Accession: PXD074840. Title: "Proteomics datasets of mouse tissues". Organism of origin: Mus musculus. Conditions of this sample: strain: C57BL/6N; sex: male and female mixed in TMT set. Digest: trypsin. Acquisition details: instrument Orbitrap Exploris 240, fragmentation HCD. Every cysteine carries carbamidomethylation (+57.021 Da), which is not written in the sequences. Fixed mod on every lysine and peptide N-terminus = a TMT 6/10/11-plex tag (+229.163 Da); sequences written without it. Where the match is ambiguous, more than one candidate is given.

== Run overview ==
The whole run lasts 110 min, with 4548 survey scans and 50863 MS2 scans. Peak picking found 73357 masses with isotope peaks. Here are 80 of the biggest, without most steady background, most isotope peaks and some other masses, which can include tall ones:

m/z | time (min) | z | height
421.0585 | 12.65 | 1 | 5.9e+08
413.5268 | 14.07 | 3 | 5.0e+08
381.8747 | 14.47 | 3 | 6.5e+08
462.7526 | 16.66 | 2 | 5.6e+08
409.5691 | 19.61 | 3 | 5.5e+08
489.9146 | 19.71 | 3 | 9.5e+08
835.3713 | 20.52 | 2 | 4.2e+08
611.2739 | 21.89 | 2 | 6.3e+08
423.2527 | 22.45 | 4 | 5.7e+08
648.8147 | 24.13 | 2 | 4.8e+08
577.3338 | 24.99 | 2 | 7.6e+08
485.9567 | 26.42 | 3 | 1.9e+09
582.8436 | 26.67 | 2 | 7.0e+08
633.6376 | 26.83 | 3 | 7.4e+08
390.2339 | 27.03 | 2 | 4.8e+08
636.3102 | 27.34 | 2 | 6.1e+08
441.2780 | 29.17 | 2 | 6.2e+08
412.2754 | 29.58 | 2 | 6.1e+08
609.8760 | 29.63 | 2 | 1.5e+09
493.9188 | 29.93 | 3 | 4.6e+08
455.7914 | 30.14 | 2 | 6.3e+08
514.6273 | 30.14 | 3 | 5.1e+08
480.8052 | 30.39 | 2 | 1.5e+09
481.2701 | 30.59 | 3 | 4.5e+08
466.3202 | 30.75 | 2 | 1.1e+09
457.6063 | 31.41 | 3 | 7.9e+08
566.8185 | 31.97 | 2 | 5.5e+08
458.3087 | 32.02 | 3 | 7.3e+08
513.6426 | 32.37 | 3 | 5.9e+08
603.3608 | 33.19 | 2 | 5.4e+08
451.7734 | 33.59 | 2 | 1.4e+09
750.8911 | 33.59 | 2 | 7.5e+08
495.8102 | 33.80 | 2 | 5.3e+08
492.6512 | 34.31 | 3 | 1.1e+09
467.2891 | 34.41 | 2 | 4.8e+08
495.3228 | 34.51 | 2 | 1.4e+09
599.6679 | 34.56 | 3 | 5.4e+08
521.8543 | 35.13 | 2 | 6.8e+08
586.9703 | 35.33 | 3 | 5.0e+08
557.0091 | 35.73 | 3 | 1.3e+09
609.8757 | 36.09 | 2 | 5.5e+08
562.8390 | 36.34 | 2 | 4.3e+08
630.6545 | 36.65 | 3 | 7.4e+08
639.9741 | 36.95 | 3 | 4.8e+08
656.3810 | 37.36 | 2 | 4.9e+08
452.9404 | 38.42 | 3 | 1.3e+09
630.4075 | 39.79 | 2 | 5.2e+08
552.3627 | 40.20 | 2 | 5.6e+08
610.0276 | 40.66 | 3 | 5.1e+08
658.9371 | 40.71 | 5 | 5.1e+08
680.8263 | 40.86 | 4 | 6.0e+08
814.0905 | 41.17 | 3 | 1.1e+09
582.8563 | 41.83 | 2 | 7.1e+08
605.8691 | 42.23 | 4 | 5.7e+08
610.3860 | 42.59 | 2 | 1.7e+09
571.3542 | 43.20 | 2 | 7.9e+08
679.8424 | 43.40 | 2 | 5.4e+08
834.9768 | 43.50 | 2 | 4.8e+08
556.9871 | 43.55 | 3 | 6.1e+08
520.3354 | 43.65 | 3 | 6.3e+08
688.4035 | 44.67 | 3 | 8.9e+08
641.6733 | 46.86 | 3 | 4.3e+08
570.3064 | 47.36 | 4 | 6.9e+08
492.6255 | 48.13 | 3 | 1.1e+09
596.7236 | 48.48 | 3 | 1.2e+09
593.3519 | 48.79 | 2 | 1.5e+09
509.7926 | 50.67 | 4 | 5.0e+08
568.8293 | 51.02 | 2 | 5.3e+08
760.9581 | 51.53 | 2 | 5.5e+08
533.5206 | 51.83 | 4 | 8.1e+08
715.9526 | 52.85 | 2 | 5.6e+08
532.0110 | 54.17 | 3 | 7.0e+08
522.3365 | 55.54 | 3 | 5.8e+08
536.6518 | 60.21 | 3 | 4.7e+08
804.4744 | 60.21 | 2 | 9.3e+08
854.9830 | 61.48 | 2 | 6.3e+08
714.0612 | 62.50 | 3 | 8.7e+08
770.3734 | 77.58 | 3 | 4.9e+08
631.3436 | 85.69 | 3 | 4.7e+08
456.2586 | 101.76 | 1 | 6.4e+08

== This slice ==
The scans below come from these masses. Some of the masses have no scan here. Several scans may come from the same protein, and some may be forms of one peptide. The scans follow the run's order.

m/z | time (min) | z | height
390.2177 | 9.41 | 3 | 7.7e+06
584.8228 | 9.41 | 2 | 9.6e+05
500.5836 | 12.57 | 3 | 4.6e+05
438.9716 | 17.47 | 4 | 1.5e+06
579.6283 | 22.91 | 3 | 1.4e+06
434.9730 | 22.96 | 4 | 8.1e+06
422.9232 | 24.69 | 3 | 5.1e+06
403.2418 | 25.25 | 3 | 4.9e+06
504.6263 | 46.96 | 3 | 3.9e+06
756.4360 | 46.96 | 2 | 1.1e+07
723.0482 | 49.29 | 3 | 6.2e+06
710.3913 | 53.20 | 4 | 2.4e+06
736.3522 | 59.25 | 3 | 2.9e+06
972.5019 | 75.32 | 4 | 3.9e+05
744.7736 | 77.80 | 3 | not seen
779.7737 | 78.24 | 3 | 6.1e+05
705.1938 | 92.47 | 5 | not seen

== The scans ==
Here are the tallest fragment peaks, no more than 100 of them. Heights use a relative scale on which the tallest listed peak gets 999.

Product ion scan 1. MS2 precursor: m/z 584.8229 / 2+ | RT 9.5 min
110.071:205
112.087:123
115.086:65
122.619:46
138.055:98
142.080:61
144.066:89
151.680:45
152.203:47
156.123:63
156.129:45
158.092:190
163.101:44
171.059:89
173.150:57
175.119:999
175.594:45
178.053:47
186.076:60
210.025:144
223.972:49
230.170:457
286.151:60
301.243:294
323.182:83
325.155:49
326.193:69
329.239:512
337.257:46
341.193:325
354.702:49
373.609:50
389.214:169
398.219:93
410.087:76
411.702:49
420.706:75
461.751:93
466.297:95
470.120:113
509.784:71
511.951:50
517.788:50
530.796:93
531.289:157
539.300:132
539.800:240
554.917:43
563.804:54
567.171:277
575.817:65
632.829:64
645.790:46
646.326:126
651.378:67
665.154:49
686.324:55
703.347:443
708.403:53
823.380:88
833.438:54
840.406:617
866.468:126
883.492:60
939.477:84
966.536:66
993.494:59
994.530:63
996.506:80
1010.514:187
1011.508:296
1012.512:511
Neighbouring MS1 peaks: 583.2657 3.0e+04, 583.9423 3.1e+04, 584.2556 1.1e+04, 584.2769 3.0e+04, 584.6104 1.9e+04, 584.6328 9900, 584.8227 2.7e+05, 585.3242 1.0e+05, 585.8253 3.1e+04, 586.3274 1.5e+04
Annotated peaks: 175.119: y1 +R, 646.326: y7, 703.347: y8 +G, 840.406: y9 +H, 420.706: y9^2, 329.239: b1 +V, 466.297: b2 +H, 651.378: b5 +GGA, 326.193: b5^2, 708.403: b6 +G, 354.702: b6^2, 398.219: b7^2 +S, 866.468: b8 +A, 994.530: b9 +Q, 158.092: y1-17, 286.151: y2-17, 686.324: y8-17, 823.380: y9-17, 411.702: y9-18^2, 389.214: b7-18^2, 301.243: a1, 966.536: a9, 575.817: p-18^2, 110.071: imm(H), 112.087: imm(R-17), 230.170: whole tag
Candidates, best first:
* VHGGAGSAQR	confident
From: PDZ and LIM domain protein 3 (Pdlim3, O70209)

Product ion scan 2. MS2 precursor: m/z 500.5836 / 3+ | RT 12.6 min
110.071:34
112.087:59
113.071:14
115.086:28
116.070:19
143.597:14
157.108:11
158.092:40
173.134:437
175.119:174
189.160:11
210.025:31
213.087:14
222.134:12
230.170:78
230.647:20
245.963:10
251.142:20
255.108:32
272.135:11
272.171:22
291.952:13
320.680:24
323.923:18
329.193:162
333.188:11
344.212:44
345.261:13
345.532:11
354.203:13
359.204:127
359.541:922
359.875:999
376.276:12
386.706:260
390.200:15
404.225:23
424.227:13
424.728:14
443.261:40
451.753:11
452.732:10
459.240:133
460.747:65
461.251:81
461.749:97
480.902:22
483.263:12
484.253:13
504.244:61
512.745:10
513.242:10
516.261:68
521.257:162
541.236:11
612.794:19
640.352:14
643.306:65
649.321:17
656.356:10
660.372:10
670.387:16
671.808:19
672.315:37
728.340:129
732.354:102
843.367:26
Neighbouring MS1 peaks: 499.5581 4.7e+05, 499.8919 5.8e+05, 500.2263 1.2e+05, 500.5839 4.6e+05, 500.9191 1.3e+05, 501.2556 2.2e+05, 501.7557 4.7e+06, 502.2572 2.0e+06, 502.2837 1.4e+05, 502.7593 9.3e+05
Annotated peaks: 175.119: y1 +R, 333.188: y3 +GT, 404.225: y4 +A, 251.142: y5^2 +P, 329.193: y6^2 +R, 386.706: y7^2 +D, 521.257: y10^2 +GPD, 344.212: b1 +N, 459.240: b2 +D, 516.261: b3 +G, 728.340: b5 +PD, 843.367: b6 +D, 612.794: b10^2, 157.108: y1-18, 158.092: y1-17, 483.263: y5-18, 484.253: y5-17, 640.352: y6-17, 320.680: y6-17^2, 512.745: y10-17^2, 112.087: imm(R-17), 230.170: whole tag, 513.242: y10-17^2 isotope
Candidates, best first:
* NDGPDDRPAGTR	confident
From: PDZ and LIM domain protein 3 (Pdlim3, O70209)

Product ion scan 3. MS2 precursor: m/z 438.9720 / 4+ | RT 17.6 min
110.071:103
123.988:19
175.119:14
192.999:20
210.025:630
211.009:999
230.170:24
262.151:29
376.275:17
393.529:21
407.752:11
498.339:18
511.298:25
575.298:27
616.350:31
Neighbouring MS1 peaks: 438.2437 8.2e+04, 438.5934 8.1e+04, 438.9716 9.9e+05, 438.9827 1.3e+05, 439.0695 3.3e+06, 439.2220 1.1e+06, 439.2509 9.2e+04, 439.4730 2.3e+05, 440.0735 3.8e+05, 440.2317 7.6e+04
Annotated peaks: 175.119: y1 +R, 511.298: y5, 110.071: imm(H), 230.170: whole tag
Candidates, best first:
* M(+15.99)LHDNRDDPAAPR	tentative
From: PDZ and LIM domain protein 3 (Pdlim3, O70209), if the peptide is right

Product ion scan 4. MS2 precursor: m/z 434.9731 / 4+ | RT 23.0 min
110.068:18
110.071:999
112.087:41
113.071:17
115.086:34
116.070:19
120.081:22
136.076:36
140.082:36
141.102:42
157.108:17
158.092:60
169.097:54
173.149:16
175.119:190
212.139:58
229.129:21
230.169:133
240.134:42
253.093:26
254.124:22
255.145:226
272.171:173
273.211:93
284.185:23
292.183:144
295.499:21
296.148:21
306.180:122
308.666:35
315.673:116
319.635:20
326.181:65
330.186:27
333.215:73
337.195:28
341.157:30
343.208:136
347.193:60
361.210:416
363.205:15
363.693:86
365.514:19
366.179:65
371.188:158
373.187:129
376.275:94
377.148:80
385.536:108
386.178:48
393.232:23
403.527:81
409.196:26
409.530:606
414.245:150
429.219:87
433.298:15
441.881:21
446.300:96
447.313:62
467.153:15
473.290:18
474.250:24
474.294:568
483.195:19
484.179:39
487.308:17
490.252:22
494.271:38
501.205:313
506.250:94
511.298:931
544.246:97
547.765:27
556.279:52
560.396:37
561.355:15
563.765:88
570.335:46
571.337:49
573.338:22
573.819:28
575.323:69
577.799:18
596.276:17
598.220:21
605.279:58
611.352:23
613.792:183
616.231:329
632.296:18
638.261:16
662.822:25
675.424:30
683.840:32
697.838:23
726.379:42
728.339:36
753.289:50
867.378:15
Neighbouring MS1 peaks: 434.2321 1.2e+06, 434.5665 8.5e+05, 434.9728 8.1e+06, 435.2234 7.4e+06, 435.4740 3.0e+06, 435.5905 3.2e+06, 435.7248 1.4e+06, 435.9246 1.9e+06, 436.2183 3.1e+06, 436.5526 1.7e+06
Annotated peaks: 175.119: y1 +R, 272.171: y2 +P, 343.208: y3 +A, 414.245: y4 +A, 511.298: y5 +P, 506.250: y9^2, 563.765: y10^2 +D, 632.296: y11^2 +H, 361.210: b1 +M, 474.294: b2 +L, 611.352: b3 +H, 306.180: b3^2, 726.379: b4 +D, 363.693: b4^2, 556.279: b7^2 +NRD, 371.188: b7^3, 613.792: b8^2 +D, 409.530: b8^3, 441.881: b9^3 +P, 697.838: b10^2 +A, 157.108: y1-18, 158.092: y1-17, 255.145: y2-17, 326.181: y3-17, 494.271: y5-17, 490.252: b6-17^2, 547.765: b7-17^2, 605.279: b8-17^2, 333.215: a1, 446.300: a2, 141.102: internal PA-28, 169.097: internal PA, 240.134: internal PAA, 253.093: internal HD, 366.179: internal LHD, 386.178: internal DNR, 501.205: internal DNRD, 110.071: imm(H), 112.087: imm(R-17), 230.169: whole tag
Candidates, best first:
* MLHDNRDDPAAPR	confident
From: PDZ and LIM domain protein 3 (Pdlim3, O70209)

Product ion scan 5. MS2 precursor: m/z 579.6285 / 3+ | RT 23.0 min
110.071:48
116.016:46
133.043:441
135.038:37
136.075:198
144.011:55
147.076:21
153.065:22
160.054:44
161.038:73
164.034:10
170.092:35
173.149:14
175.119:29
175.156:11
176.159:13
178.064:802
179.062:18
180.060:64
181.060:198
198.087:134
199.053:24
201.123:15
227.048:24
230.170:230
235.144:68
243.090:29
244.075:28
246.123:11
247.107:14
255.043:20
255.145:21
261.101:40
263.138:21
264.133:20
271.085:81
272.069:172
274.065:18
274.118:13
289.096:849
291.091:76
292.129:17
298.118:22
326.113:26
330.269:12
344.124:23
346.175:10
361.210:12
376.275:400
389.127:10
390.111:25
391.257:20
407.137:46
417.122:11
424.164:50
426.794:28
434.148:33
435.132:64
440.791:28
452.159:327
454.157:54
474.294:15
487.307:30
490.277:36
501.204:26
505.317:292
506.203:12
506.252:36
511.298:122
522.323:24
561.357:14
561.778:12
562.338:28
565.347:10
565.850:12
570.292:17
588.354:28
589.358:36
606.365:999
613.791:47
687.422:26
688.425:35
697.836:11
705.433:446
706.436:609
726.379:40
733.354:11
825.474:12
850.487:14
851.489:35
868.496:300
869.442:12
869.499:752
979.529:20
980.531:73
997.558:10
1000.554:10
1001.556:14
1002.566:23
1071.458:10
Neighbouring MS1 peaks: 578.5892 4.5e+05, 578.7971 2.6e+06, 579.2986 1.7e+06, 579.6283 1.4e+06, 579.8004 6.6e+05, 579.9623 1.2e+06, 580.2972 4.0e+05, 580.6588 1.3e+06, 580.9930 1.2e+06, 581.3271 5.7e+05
The same neutral mass as scan 4, in a different charge state and at about the same time. Recurring here: scan 4's b1, b2, b4, b8^2, b10^2, y1, y5 and y9^2.
Annotated peaks: 175.119: y1 +R, 511.298: y5, 506.252: y9^2, 361.210: b1 +M, 474.294: b2 +L, 726.379: b4 +HD, 613.791: b8^2, 697.836: b10^2 +PA, 733.354: b11^2 +A, 255.145: y2-17, 110.071: imm(H), 230.170: whole tag
Candidates, best first:
* MLHDNRDDPAAPR	fairly confident
From: PDZ and LIM domain protein 3 (Pdlim3, O70209)

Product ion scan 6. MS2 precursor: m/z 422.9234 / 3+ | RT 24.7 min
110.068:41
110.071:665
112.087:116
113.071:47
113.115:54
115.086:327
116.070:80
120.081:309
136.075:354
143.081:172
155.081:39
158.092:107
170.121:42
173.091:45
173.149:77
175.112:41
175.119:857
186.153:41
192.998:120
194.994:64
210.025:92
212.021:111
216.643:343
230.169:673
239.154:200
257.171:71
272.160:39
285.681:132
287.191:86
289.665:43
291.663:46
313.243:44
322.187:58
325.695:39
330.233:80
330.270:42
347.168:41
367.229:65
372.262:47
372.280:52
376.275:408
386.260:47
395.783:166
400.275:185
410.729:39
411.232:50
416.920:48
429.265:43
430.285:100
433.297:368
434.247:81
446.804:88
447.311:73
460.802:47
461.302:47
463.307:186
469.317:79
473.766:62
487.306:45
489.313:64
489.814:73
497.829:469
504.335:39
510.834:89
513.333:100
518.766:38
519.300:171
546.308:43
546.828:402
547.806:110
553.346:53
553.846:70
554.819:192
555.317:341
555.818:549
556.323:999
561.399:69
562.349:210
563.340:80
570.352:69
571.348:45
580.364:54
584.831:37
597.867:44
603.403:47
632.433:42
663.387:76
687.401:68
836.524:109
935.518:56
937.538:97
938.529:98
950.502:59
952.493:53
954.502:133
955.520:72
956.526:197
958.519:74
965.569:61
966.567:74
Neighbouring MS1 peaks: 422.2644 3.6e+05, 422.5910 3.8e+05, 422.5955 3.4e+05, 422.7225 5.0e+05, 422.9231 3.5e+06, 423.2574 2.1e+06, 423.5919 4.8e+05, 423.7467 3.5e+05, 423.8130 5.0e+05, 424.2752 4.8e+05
Annotated peaks: 175.119: y1 +R, 347.168: y3 +GD, 434.247: y5^2 +YK, 287.191: b1 +G, 400.275: b2 +I, 563.340: b3 +Y, 460.802: b4^2 +K, 489.313: b5^2 +G, 546.828: b6^2 +D, 158.092: y1-17, 687.401: y4-17, 372.280: a2, 416.920: p-18^3, 112.087: imm(R-17), 136.075: imm(Y), 230.169: whole tag, 461.302: b4^2 isotope, 489.814: b5^2 isotope
Candidates, best first:
* GIYKGDR	confident
From: Transmembrane emp24 domain-containing protein 2 (Tmed2, Q9R0Q3)

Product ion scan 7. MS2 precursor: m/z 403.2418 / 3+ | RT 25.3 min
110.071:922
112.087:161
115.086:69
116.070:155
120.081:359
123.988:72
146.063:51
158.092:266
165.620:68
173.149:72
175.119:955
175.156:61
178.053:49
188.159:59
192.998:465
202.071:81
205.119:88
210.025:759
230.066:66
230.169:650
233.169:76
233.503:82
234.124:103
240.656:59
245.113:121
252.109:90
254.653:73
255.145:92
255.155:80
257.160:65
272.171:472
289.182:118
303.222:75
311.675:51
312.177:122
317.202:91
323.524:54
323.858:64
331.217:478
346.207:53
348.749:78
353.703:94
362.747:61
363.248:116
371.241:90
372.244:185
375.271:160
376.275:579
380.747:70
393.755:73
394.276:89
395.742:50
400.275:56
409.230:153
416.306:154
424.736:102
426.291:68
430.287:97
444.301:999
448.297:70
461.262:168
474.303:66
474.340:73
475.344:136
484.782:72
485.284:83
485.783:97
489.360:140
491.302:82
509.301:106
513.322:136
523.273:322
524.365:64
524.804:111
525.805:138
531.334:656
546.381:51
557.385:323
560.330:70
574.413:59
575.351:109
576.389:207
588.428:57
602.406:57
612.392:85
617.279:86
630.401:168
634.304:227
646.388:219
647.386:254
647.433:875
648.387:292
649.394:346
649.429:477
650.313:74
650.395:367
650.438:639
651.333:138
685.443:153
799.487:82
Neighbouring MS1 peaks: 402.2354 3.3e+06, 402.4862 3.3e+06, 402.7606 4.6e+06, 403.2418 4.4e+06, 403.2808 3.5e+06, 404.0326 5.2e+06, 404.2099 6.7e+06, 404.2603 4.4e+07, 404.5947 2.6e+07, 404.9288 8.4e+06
Annotated peaks: 175.119: y1 +R, 272.171: y2 +P, 409.230: y3 +H, 205.119: y3^2, 523.273: y4 +N, 651.333: y5 +Q, 331.217: b1 +T, 444.301: b2 +L, 557.385: b3 +L, 685.443: b4 +Q, 799.487: b5 +N, 158.092: y1-17, 255.145: y2-17, 634.304: y5-17, 426.291: b2-18, 303.222: a1, 416.306: a2, 110.071: imm(H), 112.087: imm(R-17), 230.169: whole tag
Candidates, best first:
* TLLQNHPR	confident
From: Carnitine O-acetyltransferase (Crat, P47934)

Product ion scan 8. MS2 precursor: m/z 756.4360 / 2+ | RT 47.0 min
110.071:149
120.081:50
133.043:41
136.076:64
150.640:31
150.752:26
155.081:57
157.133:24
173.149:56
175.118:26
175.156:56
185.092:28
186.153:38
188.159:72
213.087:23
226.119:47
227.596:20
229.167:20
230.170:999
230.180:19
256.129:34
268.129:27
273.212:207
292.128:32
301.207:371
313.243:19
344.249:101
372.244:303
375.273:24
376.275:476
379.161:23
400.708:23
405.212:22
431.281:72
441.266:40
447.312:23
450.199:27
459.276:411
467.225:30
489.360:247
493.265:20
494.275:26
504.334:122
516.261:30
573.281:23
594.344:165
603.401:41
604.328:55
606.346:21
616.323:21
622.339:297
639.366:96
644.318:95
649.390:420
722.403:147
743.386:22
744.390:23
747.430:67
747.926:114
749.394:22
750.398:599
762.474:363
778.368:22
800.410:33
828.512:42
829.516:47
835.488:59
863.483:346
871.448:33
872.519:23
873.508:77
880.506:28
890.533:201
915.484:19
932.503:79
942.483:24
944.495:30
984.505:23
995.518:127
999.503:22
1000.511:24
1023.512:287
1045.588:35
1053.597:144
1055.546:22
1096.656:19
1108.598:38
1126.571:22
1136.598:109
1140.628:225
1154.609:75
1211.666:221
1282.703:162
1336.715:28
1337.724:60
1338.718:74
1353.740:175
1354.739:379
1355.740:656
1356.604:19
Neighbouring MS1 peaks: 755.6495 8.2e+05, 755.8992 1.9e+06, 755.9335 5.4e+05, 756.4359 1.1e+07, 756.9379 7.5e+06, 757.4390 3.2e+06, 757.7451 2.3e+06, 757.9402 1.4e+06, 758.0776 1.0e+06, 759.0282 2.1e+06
Annotated peaks: 376.275: y1 +K, 489.360: y2 +L, 649.390: y3 +C, 762.474: y4 +L, 890.533: y5 +Q, 1053.597: y6 +Y, 1140.628: y7 +S, 1211.666: y8 +A, 301.207: b1 +A, 372.244: b2 +A, 459.276: b3 +S, 622.339: b4 +Y, 750.398: b5 +Q, 863.483: b6 +L, 1023.512: b7 +C, 1136.598: b8 +L, 873.508: y5-17, 441.266: b3-18, 604.328: b4-18, 273.212: a1, 344.249: a2, 431.281: a3, 594.344: a4, 722.403: a5, 835.488: a6, 995.518: a7, 1108.598: a8, 747.430: p-18^2, 747.926: p-17^2, 292.128: internal YQ, 379.161: internal SYQ, 405.212: internal YQL, 450.199: internal ASYQ, 133.043: imm(C(cam)), 136.076: imm(Y), 230.170: whole tag
Candidates, best first:
* AASYQLCLK	confident
From: PDZ and LIM domain protein 3 (Pdlim3, O70209)

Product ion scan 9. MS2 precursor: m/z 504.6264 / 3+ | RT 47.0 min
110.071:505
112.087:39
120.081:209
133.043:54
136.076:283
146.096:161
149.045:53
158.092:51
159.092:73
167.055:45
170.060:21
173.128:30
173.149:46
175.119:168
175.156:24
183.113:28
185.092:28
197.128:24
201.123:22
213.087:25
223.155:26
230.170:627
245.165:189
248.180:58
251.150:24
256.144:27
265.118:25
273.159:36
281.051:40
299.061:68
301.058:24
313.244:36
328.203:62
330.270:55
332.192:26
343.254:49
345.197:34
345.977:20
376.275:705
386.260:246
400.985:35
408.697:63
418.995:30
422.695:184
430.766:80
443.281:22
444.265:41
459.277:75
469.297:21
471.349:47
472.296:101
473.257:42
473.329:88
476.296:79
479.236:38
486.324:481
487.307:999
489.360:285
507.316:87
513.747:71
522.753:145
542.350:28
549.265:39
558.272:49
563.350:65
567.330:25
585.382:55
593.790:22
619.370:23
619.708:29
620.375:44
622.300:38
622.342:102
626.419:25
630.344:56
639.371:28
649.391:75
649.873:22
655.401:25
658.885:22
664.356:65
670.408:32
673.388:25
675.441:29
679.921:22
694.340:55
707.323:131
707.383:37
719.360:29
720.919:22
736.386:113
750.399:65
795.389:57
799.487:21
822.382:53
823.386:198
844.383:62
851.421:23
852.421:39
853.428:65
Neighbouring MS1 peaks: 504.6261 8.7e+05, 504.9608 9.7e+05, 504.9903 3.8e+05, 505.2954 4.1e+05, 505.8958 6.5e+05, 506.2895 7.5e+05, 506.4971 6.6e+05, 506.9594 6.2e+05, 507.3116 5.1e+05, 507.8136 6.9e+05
Same neutral mass as scan 8, in a different charge state and at about the same time. The peaks in common include that scan's b3, b4, b5, y1, y2 and y3.
Annotated peaks: 376.275: y1 +K, 489.360: y2 +L, 649.391: y3 +C, 459.277: b3 +AAS, 622.342: b4 +Y, 750.399: b5 +Q, 471.349: y2-18, 133.043: imm(C(cam)), 136.076: imm(Y), 230.170: whole tag
Candidates, best first:
* AASYQLCLK	confident
From: PDZ and LIM domain protein 3 (Pdlim3, O70209)

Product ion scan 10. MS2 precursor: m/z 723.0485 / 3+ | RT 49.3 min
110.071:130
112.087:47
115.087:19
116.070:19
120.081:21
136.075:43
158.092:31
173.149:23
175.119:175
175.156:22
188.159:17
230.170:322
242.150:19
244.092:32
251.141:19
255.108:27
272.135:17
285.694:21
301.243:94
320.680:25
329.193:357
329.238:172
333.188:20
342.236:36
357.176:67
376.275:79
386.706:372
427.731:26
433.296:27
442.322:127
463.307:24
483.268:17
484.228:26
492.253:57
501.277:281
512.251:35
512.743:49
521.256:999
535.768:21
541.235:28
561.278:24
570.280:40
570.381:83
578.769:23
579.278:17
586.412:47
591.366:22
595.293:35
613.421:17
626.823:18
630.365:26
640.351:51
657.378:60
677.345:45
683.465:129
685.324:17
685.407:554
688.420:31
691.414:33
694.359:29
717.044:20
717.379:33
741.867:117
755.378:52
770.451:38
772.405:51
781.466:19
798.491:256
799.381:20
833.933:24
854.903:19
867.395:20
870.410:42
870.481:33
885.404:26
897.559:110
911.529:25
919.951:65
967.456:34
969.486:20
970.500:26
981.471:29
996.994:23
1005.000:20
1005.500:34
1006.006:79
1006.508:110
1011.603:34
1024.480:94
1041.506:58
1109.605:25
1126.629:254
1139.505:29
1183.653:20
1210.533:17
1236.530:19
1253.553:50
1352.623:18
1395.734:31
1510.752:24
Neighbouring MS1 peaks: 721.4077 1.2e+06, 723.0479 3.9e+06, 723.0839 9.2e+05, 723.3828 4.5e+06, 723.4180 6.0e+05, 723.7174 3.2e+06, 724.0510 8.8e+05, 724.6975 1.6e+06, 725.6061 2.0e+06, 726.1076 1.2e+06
Relative to scan 2, the neutral mass is about 667.39 Da heavier. Recurring here: that scan's y1, y3, y5^2, y6^2, y7^2 and y10^2. Moved by the same mass: scan 2's b1 to 1011.603 (b7 here), b2 to 1126.629 (b8 here), b3 to 1183.653 (b9 here), b5 to 1395.734 (b11 here), b6 to 1510.752 (b12 here).
Annotated peaks: 175.119: y1 +R, 333.188: y3 +GT, 501.277: y5 +PA, 251.141: y5^2, 657.378: y6 +R, 329.193: y6^2, 772.405: y7 +D, 386.706: y7^2, 1041.506: y10 +GPD, 521.256: y10^2, 578.769: y11^2 +D, 685.324: y13^2 +VN, 741.867: y14^2 +L, 799.381: y15^2 +D, 919.951: y17^2 +LQ, 329.238: b1 +V, 442.322: b2 +L, 570.381: b3 +Q, 685.407: b4 +D, 798.491: b5 +L, 897.559: b6 +V, 1011.603: b7 +N, 1126.629: b8 +D, 1183.653: b9 +G, 1395.734: b11 +PD, 1510.752: b12 +D, 833.933: b13^2 +R, 158.092: y1-17, 483.268: y5-18, 640.351: y6-17, 320.680: y6-17^2, 755.378: y7-17, 870.410: y8-17, 967.456: y9-17, 484.228: y9-17^2, 1024.480: y10-17, 512.251: y10-18^2, 512.743: y10-17^2, 1139.505: y11-17, 1253.553: y12-17, 1352.623: y13-17, 854.903: y16-17^2, 781.466: b5-17, 1109.605: b8-17, 301.243: a1, 717.044: p-18^3, 717.379: p-17^3, 242.150: internal LQ, 244.092: internal QD, 272.135: internal DR, 357.176: internal LQD, 112.087: imm(R-17), 230.170: whole tag
Candidates, best first:
* VLQDLVNDGPDDRPAGTR	confident
From: PDZ and LIM domain protein 3 (Pdlim3, O70209)

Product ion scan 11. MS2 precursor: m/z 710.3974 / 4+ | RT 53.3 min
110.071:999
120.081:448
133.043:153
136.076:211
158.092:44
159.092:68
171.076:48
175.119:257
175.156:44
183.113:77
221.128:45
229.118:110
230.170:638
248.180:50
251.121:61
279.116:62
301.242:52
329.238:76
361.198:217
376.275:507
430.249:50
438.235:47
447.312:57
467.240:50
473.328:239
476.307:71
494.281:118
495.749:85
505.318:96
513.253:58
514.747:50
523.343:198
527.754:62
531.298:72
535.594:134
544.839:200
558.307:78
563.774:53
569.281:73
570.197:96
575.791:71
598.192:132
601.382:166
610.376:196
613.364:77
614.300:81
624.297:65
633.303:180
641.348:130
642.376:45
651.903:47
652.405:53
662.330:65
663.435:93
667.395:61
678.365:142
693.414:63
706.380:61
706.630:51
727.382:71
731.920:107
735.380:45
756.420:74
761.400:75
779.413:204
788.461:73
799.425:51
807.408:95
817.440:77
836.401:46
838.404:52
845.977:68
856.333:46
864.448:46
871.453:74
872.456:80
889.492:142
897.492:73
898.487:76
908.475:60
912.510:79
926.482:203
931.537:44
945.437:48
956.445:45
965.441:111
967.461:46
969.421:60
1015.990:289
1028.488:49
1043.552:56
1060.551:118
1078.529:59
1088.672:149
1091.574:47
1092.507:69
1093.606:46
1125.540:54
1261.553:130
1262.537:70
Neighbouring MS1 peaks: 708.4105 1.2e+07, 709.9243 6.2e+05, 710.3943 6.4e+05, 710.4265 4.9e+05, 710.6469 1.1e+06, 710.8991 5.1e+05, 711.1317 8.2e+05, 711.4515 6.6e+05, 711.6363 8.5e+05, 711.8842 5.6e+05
Annotated peaks: 175.119: y1 +R, 513.253: y4 +SNH, 614.300: y5 +T, 727.382: y6 +L, 897.492: y8 +GI, 1093.606: y10 +PV, 817.440: b5, 158.092: y1-17, 799.425: b5-18, 912.510: b6-18, 110.071: imm(H), 159.092: imm(W), 230.170: whole tag, 898.487: y8 isotope
Candidates, best first:
* IWNSSLQSNKEPVGILTSNHR	fairly confident
From: Carnitine O-acetyltransferase (Crat, P47934)

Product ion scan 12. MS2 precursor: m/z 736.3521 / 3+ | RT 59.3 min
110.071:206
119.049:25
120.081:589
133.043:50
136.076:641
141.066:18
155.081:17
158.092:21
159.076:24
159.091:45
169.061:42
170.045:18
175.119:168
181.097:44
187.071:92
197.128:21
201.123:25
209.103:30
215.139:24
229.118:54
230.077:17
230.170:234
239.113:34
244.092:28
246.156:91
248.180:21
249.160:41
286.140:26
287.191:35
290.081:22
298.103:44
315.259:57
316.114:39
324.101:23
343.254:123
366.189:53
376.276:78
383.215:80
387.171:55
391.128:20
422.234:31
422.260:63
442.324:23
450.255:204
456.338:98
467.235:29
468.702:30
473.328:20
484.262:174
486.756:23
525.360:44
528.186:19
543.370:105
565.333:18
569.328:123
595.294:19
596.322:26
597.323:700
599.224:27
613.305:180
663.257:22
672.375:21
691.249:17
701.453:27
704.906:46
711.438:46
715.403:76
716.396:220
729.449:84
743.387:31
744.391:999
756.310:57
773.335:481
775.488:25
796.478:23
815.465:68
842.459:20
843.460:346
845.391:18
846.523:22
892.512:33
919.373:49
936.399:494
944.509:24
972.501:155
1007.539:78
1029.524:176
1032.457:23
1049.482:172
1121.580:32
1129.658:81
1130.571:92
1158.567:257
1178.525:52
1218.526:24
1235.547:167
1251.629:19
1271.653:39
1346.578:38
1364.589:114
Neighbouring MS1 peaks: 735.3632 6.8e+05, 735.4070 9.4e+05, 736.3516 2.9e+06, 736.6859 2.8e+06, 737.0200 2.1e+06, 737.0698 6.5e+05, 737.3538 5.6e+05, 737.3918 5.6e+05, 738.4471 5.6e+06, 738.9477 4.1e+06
Annotated peaks: 175.119: y1 +R, 246.156: y2 +A, 383.215: y3 +H, 484.262: y4 +T, 613.305: y5 +E, 773.335: y6 +C, 387.171: y6^2, 936.399: y7 +Y, 468.702: y7^2, 1049.482: y8 +L, 1178.525: y9 +E, 1235.547: y10 +G, 1364.589: y11 +E, 287.191: b1 +G, 450.255: b2 +Y, 597.323: b3 +F, 744.391: b4 +F, 843.460: b5 +V, 972.501: b6 +E, 1029.524: b7 +G, 1158.567: b8 +E, 1271.653: b9 +L, 158.092: y1-17, 366.189: y3-17, 467.235: y4-17, 595.294: y5-18, 756.310: y6-17, 919.373: y7-17, 1032.457: y8-17, 1218.526: y10-17, 1346.578: y11-18, 422.260: a2, 569.328: a3, 716.396: a4, 815.465: a5, 944.509: a6, 1130.571: a8, 159.076: internal EG-28, 169.061: internal EG-18, 187.071: internal EG, 201.123: internal VE-28, 209.103: internal HA, 229.118: internal VE, 239.113: internal TH, 286.140: internal VEG, 290.081: internal CE, 298.103: internal EGE-18, 316.114: internal EGE, 324.101: internal YC, 391.128: internal CET, 528.186: internal CETH, 110.071: imm(H), 120.081: imm(F), 133.043: imm(C(cam)), 136.076: imm(Y), 230.170: whole tag
Candidates, best first:
* GYFFVEGELYCETHAR	confident
From: PDZ and LIM domain protein 3 (Pdlim3, O70209)

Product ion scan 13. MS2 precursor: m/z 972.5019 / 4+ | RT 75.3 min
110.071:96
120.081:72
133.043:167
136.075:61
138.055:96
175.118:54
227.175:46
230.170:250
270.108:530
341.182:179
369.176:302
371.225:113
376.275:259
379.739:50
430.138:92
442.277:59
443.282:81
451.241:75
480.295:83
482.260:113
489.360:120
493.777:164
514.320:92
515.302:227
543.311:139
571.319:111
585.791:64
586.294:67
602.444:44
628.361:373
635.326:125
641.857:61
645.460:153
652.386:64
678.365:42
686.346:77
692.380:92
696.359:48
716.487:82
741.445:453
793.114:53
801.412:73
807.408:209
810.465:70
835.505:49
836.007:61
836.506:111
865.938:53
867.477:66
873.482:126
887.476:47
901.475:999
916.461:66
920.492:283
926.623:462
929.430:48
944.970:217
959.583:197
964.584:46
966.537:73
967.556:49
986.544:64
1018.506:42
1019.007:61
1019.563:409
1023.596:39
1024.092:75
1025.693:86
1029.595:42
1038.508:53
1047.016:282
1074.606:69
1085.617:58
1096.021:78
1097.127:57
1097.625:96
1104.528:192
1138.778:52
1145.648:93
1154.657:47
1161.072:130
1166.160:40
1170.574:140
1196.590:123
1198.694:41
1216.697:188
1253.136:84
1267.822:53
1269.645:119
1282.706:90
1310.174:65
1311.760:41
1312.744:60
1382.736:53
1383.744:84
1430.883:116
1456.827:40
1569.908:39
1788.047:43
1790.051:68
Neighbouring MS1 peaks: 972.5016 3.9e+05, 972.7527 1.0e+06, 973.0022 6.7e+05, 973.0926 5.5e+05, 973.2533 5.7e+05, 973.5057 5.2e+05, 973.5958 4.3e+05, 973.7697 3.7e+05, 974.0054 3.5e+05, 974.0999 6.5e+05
Annotated peaks: 376.275: y1 +K, 489.360: y2 +I, 645.460: y3 +R, 959.583: y6 +AQD, 480.295: y6^2, 1074.606: y7 +D, 1145.648: y8 +A, 1282.706: y9 +H, 641.857: y9^2, 1383.744: y10 +T, 692.380: y10^2, 801.412: y12^2 +SM, 865.938: y13^2 +E, 916.461: y14^2 +T, 944.970: y15^2 +G, 1018.506: y16^2 +F, 1047.016: y17^2 +G, 1104.528: y18^2 +D, 1161.072: y19^2 +I, 1196.590: y20^2 +A, 1253.136: y21^2 +L, 443.282: b3 +AAA, 514.320: b4 +A, 628.361: b5 +N, 741.445: b6 +L, 901.475: b7 +C, 1170.574: b10 +PGD, 1269.645: b11 +V, 1382.736: b12 +I, 1096.021: y18-17^2, 873.482: a7, 227.175: internal IL, 270.108: internal PGD, 369.176: internal PGDV, 430.138: internal CPGD, 482.260: internal PGDVI, 110.071: imm(H), 120.081: imm(F), 133.043: imm(C(cam)), 230.170: whole tag, 1019.007: y16^2 isotope
Candidates, best first:
* AAAANLCPGDVILAIDGFGTESMTHADAQDRIK	confident
From: PDZ and LIM domain protein 3 (Pdlim3, O70209)

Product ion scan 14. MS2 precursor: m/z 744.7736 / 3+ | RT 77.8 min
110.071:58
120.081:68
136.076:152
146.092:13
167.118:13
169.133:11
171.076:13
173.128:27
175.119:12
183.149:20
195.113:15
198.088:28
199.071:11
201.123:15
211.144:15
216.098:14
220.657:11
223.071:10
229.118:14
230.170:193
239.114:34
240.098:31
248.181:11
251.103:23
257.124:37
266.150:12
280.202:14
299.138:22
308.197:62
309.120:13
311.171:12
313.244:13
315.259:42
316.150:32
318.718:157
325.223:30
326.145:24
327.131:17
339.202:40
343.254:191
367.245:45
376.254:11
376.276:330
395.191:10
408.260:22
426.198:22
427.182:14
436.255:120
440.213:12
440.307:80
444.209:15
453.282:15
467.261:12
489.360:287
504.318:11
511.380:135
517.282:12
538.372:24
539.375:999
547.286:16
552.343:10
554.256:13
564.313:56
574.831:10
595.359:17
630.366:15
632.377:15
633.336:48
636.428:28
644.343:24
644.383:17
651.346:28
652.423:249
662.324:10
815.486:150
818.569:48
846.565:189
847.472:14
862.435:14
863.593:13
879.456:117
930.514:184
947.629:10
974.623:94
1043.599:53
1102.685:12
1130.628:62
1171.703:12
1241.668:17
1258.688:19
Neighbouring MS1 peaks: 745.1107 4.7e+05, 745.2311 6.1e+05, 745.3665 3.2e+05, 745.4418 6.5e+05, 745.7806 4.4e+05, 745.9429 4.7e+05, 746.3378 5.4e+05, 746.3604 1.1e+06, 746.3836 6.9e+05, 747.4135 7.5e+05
Annotated peaks: 376.276: y1 +K, 489.360: y2 +L, 652.423: y3 +Y, 815.486: y4 +Y, 930.514: y5 +D, 1043.599: y6 +L, 1130.628: y7 +S, 1258.688: y8 +Q, 847.472: y12^2, 343.254: b1 +L, 440.307: b2 +P, 539.375: b3 +V, 636.428: b4 +P, 846.565: b6 +PL, 974.623: b7 +Q, 1102.685: b8 +Q, 1241.668: y8-17, 1171.703: b9-18, 315.259: a1, 511.380: a3, 818.569: a6, 167.118: internal PP-28, 173.128: internal SL-28, 183.149: internal PL-28, 195.113: internal PP, 198.088: internal QS-18, 201.123: internal SL, 211.144: internal PL, 216.098: internal QS, 229.118: internal LD, 257.124: internal QQ, 308.197: internal PPL, 316.150: internal SLD, 339.202: internal PLQ, 436.255: internal PPLQ, 444.209: internal QSLD, 467.261: internal PLQQ, 504.318: internal PVPPL, 564.313: internal PPLQQ, 632.377: internal PVPPLQ, 651.346: internal PPLQQS, 136.076: imm(Y), 230.170: whole tag
Candidates, best first:
* LPVPPLQQSLDYYLK	confident
From: Carnitine O-acetyltransferase (Crat, P47934)

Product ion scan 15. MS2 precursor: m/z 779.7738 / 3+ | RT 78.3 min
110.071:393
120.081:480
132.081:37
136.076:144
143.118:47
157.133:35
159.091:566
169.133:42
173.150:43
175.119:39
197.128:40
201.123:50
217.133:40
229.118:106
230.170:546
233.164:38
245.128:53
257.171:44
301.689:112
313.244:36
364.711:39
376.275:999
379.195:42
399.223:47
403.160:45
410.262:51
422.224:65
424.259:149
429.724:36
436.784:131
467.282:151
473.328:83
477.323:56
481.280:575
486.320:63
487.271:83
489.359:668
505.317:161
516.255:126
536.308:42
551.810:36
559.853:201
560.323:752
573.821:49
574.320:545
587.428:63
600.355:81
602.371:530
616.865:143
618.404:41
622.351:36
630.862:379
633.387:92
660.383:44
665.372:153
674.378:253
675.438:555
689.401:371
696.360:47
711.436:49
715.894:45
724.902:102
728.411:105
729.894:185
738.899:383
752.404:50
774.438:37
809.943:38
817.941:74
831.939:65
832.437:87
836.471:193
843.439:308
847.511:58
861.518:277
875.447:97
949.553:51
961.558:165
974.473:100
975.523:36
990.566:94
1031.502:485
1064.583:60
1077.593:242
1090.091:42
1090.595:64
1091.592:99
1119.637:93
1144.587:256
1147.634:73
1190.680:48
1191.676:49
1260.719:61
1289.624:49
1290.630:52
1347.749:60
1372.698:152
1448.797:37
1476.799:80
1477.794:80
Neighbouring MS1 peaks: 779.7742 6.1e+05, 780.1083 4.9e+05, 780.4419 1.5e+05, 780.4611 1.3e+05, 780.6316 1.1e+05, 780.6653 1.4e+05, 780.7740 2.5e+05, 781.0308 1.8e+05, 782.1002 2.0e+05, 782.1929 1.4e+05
Annotated peaks: 376.275: y1 +K, 489.359: y2 +L, 675.438: y3 +W, 861.518: y4 +W, 990.566: y5 +E, 1077.593: y6 +S, 1190.680: y7 +L, 587.428: b1 +K, 847.511: b3 +ME, 424.259: b3^2, 961.558: b4 +N, 481.280: b4^2, 1147.634: b5 +W, 574.320: b5^2, 1260.719: b6 +L, 630.862: b6^2, 1347.749: b7 +S, 674.378: b7^2, 1476.799: b8 +E, 738.899: b8^2, 831.939: b9^2 +W, 487.271: y5-17^2, 622.351: b6-17^2, 665.372: b7-18^2, 729.894: b8-18^2, 1119.637: a5, 1448.797: a8, 201.123: internal LS, 403.160: internal SEW, 159.091: imm(W), 230.170: whole tag, 832.437: b9^2 isotope, 1191.676: y7 isotope, 1477.794: b8 isotope
Candidates, best first:
* KMENWLSEWWLK	confident
From: Carnitine O-acetyltransferase (Crat, P47934)

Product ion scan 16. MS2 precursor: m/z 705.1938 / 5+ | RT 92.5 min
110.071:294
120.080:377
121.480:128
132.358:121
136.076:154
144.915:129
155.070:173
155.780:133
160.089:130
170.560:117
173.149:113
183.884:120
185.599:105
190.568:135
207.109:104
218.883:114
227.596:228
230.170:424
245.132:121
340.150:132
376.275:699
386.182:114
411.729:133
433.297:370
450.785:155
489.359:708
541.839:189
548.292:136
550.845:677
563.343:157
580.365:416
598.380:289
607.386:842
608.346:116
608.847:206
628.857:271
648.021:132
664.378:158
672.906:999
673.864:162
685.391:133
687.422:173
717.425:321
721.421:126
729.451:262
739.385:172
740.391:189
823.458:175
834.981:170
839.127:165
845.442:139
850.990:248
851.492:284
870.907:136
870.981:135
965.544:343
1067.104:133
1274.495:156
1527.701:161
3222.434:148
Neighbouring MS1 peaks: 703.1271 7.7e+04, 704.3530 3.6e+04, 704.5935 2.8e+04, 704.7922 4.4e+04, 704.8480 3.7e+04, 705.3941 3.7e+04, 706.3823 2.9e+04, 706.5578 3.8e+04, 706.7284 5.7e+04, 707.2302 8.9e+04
Annotated peaks: 376.275: y1 +K, 433.297: y2 +G, 580.365: y3 +F, 717.425: y4 +H, 608.346: y8^2, 673.864: y9^2 +M, 739.385: y10^2 +M, 450.785: b4^2, 550.845: b6^2 +LS, 607.386: b7^2 +I, 672.906: b8^2 +M, 729.451: b9^2 +I, 850.990: b11^2 +QD, 563.343: y3-17, 541.839: b6-18^2, 598.380: b7-18^2, 245.132: internal IM, 386.182: internal TFH, 110.071: imm(H), 120.080: imm(F), 230.170: whole tag, 608.847: y8^2 isotope, 851.492: b11^2 isotope
Candidates, best first:
* AKQNLSIMIQDLDIMMLTFHHFGK at M+3	confident
From: Carnitine O-acetyltransferase (Crat, P47934)

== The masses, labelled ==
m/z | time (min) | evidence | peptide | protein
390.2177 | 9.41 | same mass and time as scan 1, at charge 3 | VHGGAGSAQR | Pdlim3
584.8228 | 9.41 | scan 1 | VHGGAGSAQR | Pdlim3
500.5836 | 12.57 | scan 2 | NDGPDDRPAGTR | Pdlim3
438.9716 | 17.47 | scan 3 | M(+15.99)LHDNRDDPAAPR (uncertain) | Pdlim3, if the peptide is right
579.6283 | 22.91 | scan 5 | MLHDNRDDPAAPR | Pdlim3
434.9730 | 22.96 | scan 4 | MLHDNRDDPAAPR | Pdlim3
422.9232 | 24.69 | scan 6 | GIYKGDR | Tmed2
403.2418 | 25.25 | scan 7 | TLLQNHPR | Crat
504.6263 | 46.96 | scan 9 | AASYQLCLK | Pdlim3
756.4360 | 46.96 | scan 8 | AASYQLCLK | Pdlim3
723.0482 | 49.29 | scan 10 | VLQDLVNDGPDDRPAGTR | Pdlim3
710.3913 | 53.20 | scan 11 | IWNSSLQSNKEPVGILTSNHR | Crat
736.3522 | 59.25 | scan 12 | GYFFVEGELYCETHAR | Pdlim3
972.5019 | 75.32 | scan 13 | AAAANLCPGDVILAIDGFGTESMTHADAQDRIK | Pdlim3
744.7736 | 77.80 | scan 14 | LPVPPLQQSLDYYLK | Crat
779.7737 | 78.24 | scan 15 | KMENWLSEWWLK | Crat
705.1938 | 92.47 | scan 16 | AKQNLSIMIQDLDIMMLTFHHFGK at M+3 | Crat

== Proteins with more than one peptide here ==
- Scans 1, 2, 4, 5, 8, 9, 10, 12 and 13: 7 peptides of PDZ and LIM domain protein 3 (Pdlim3, O70209). These scans cover residues 38-79, 188-200, 207-224, 233-242 and 283-298 of its 316 residues. Scan 3 may belong here too.
- Scans 7, 11, 14, 15 and 16: 5 peptides of Carnitine O-acetyltransferase (Crat, P47934). These scans cover residues 38-52, 93-104, 236-256, 396-419 and 616-623 of its 626 residues.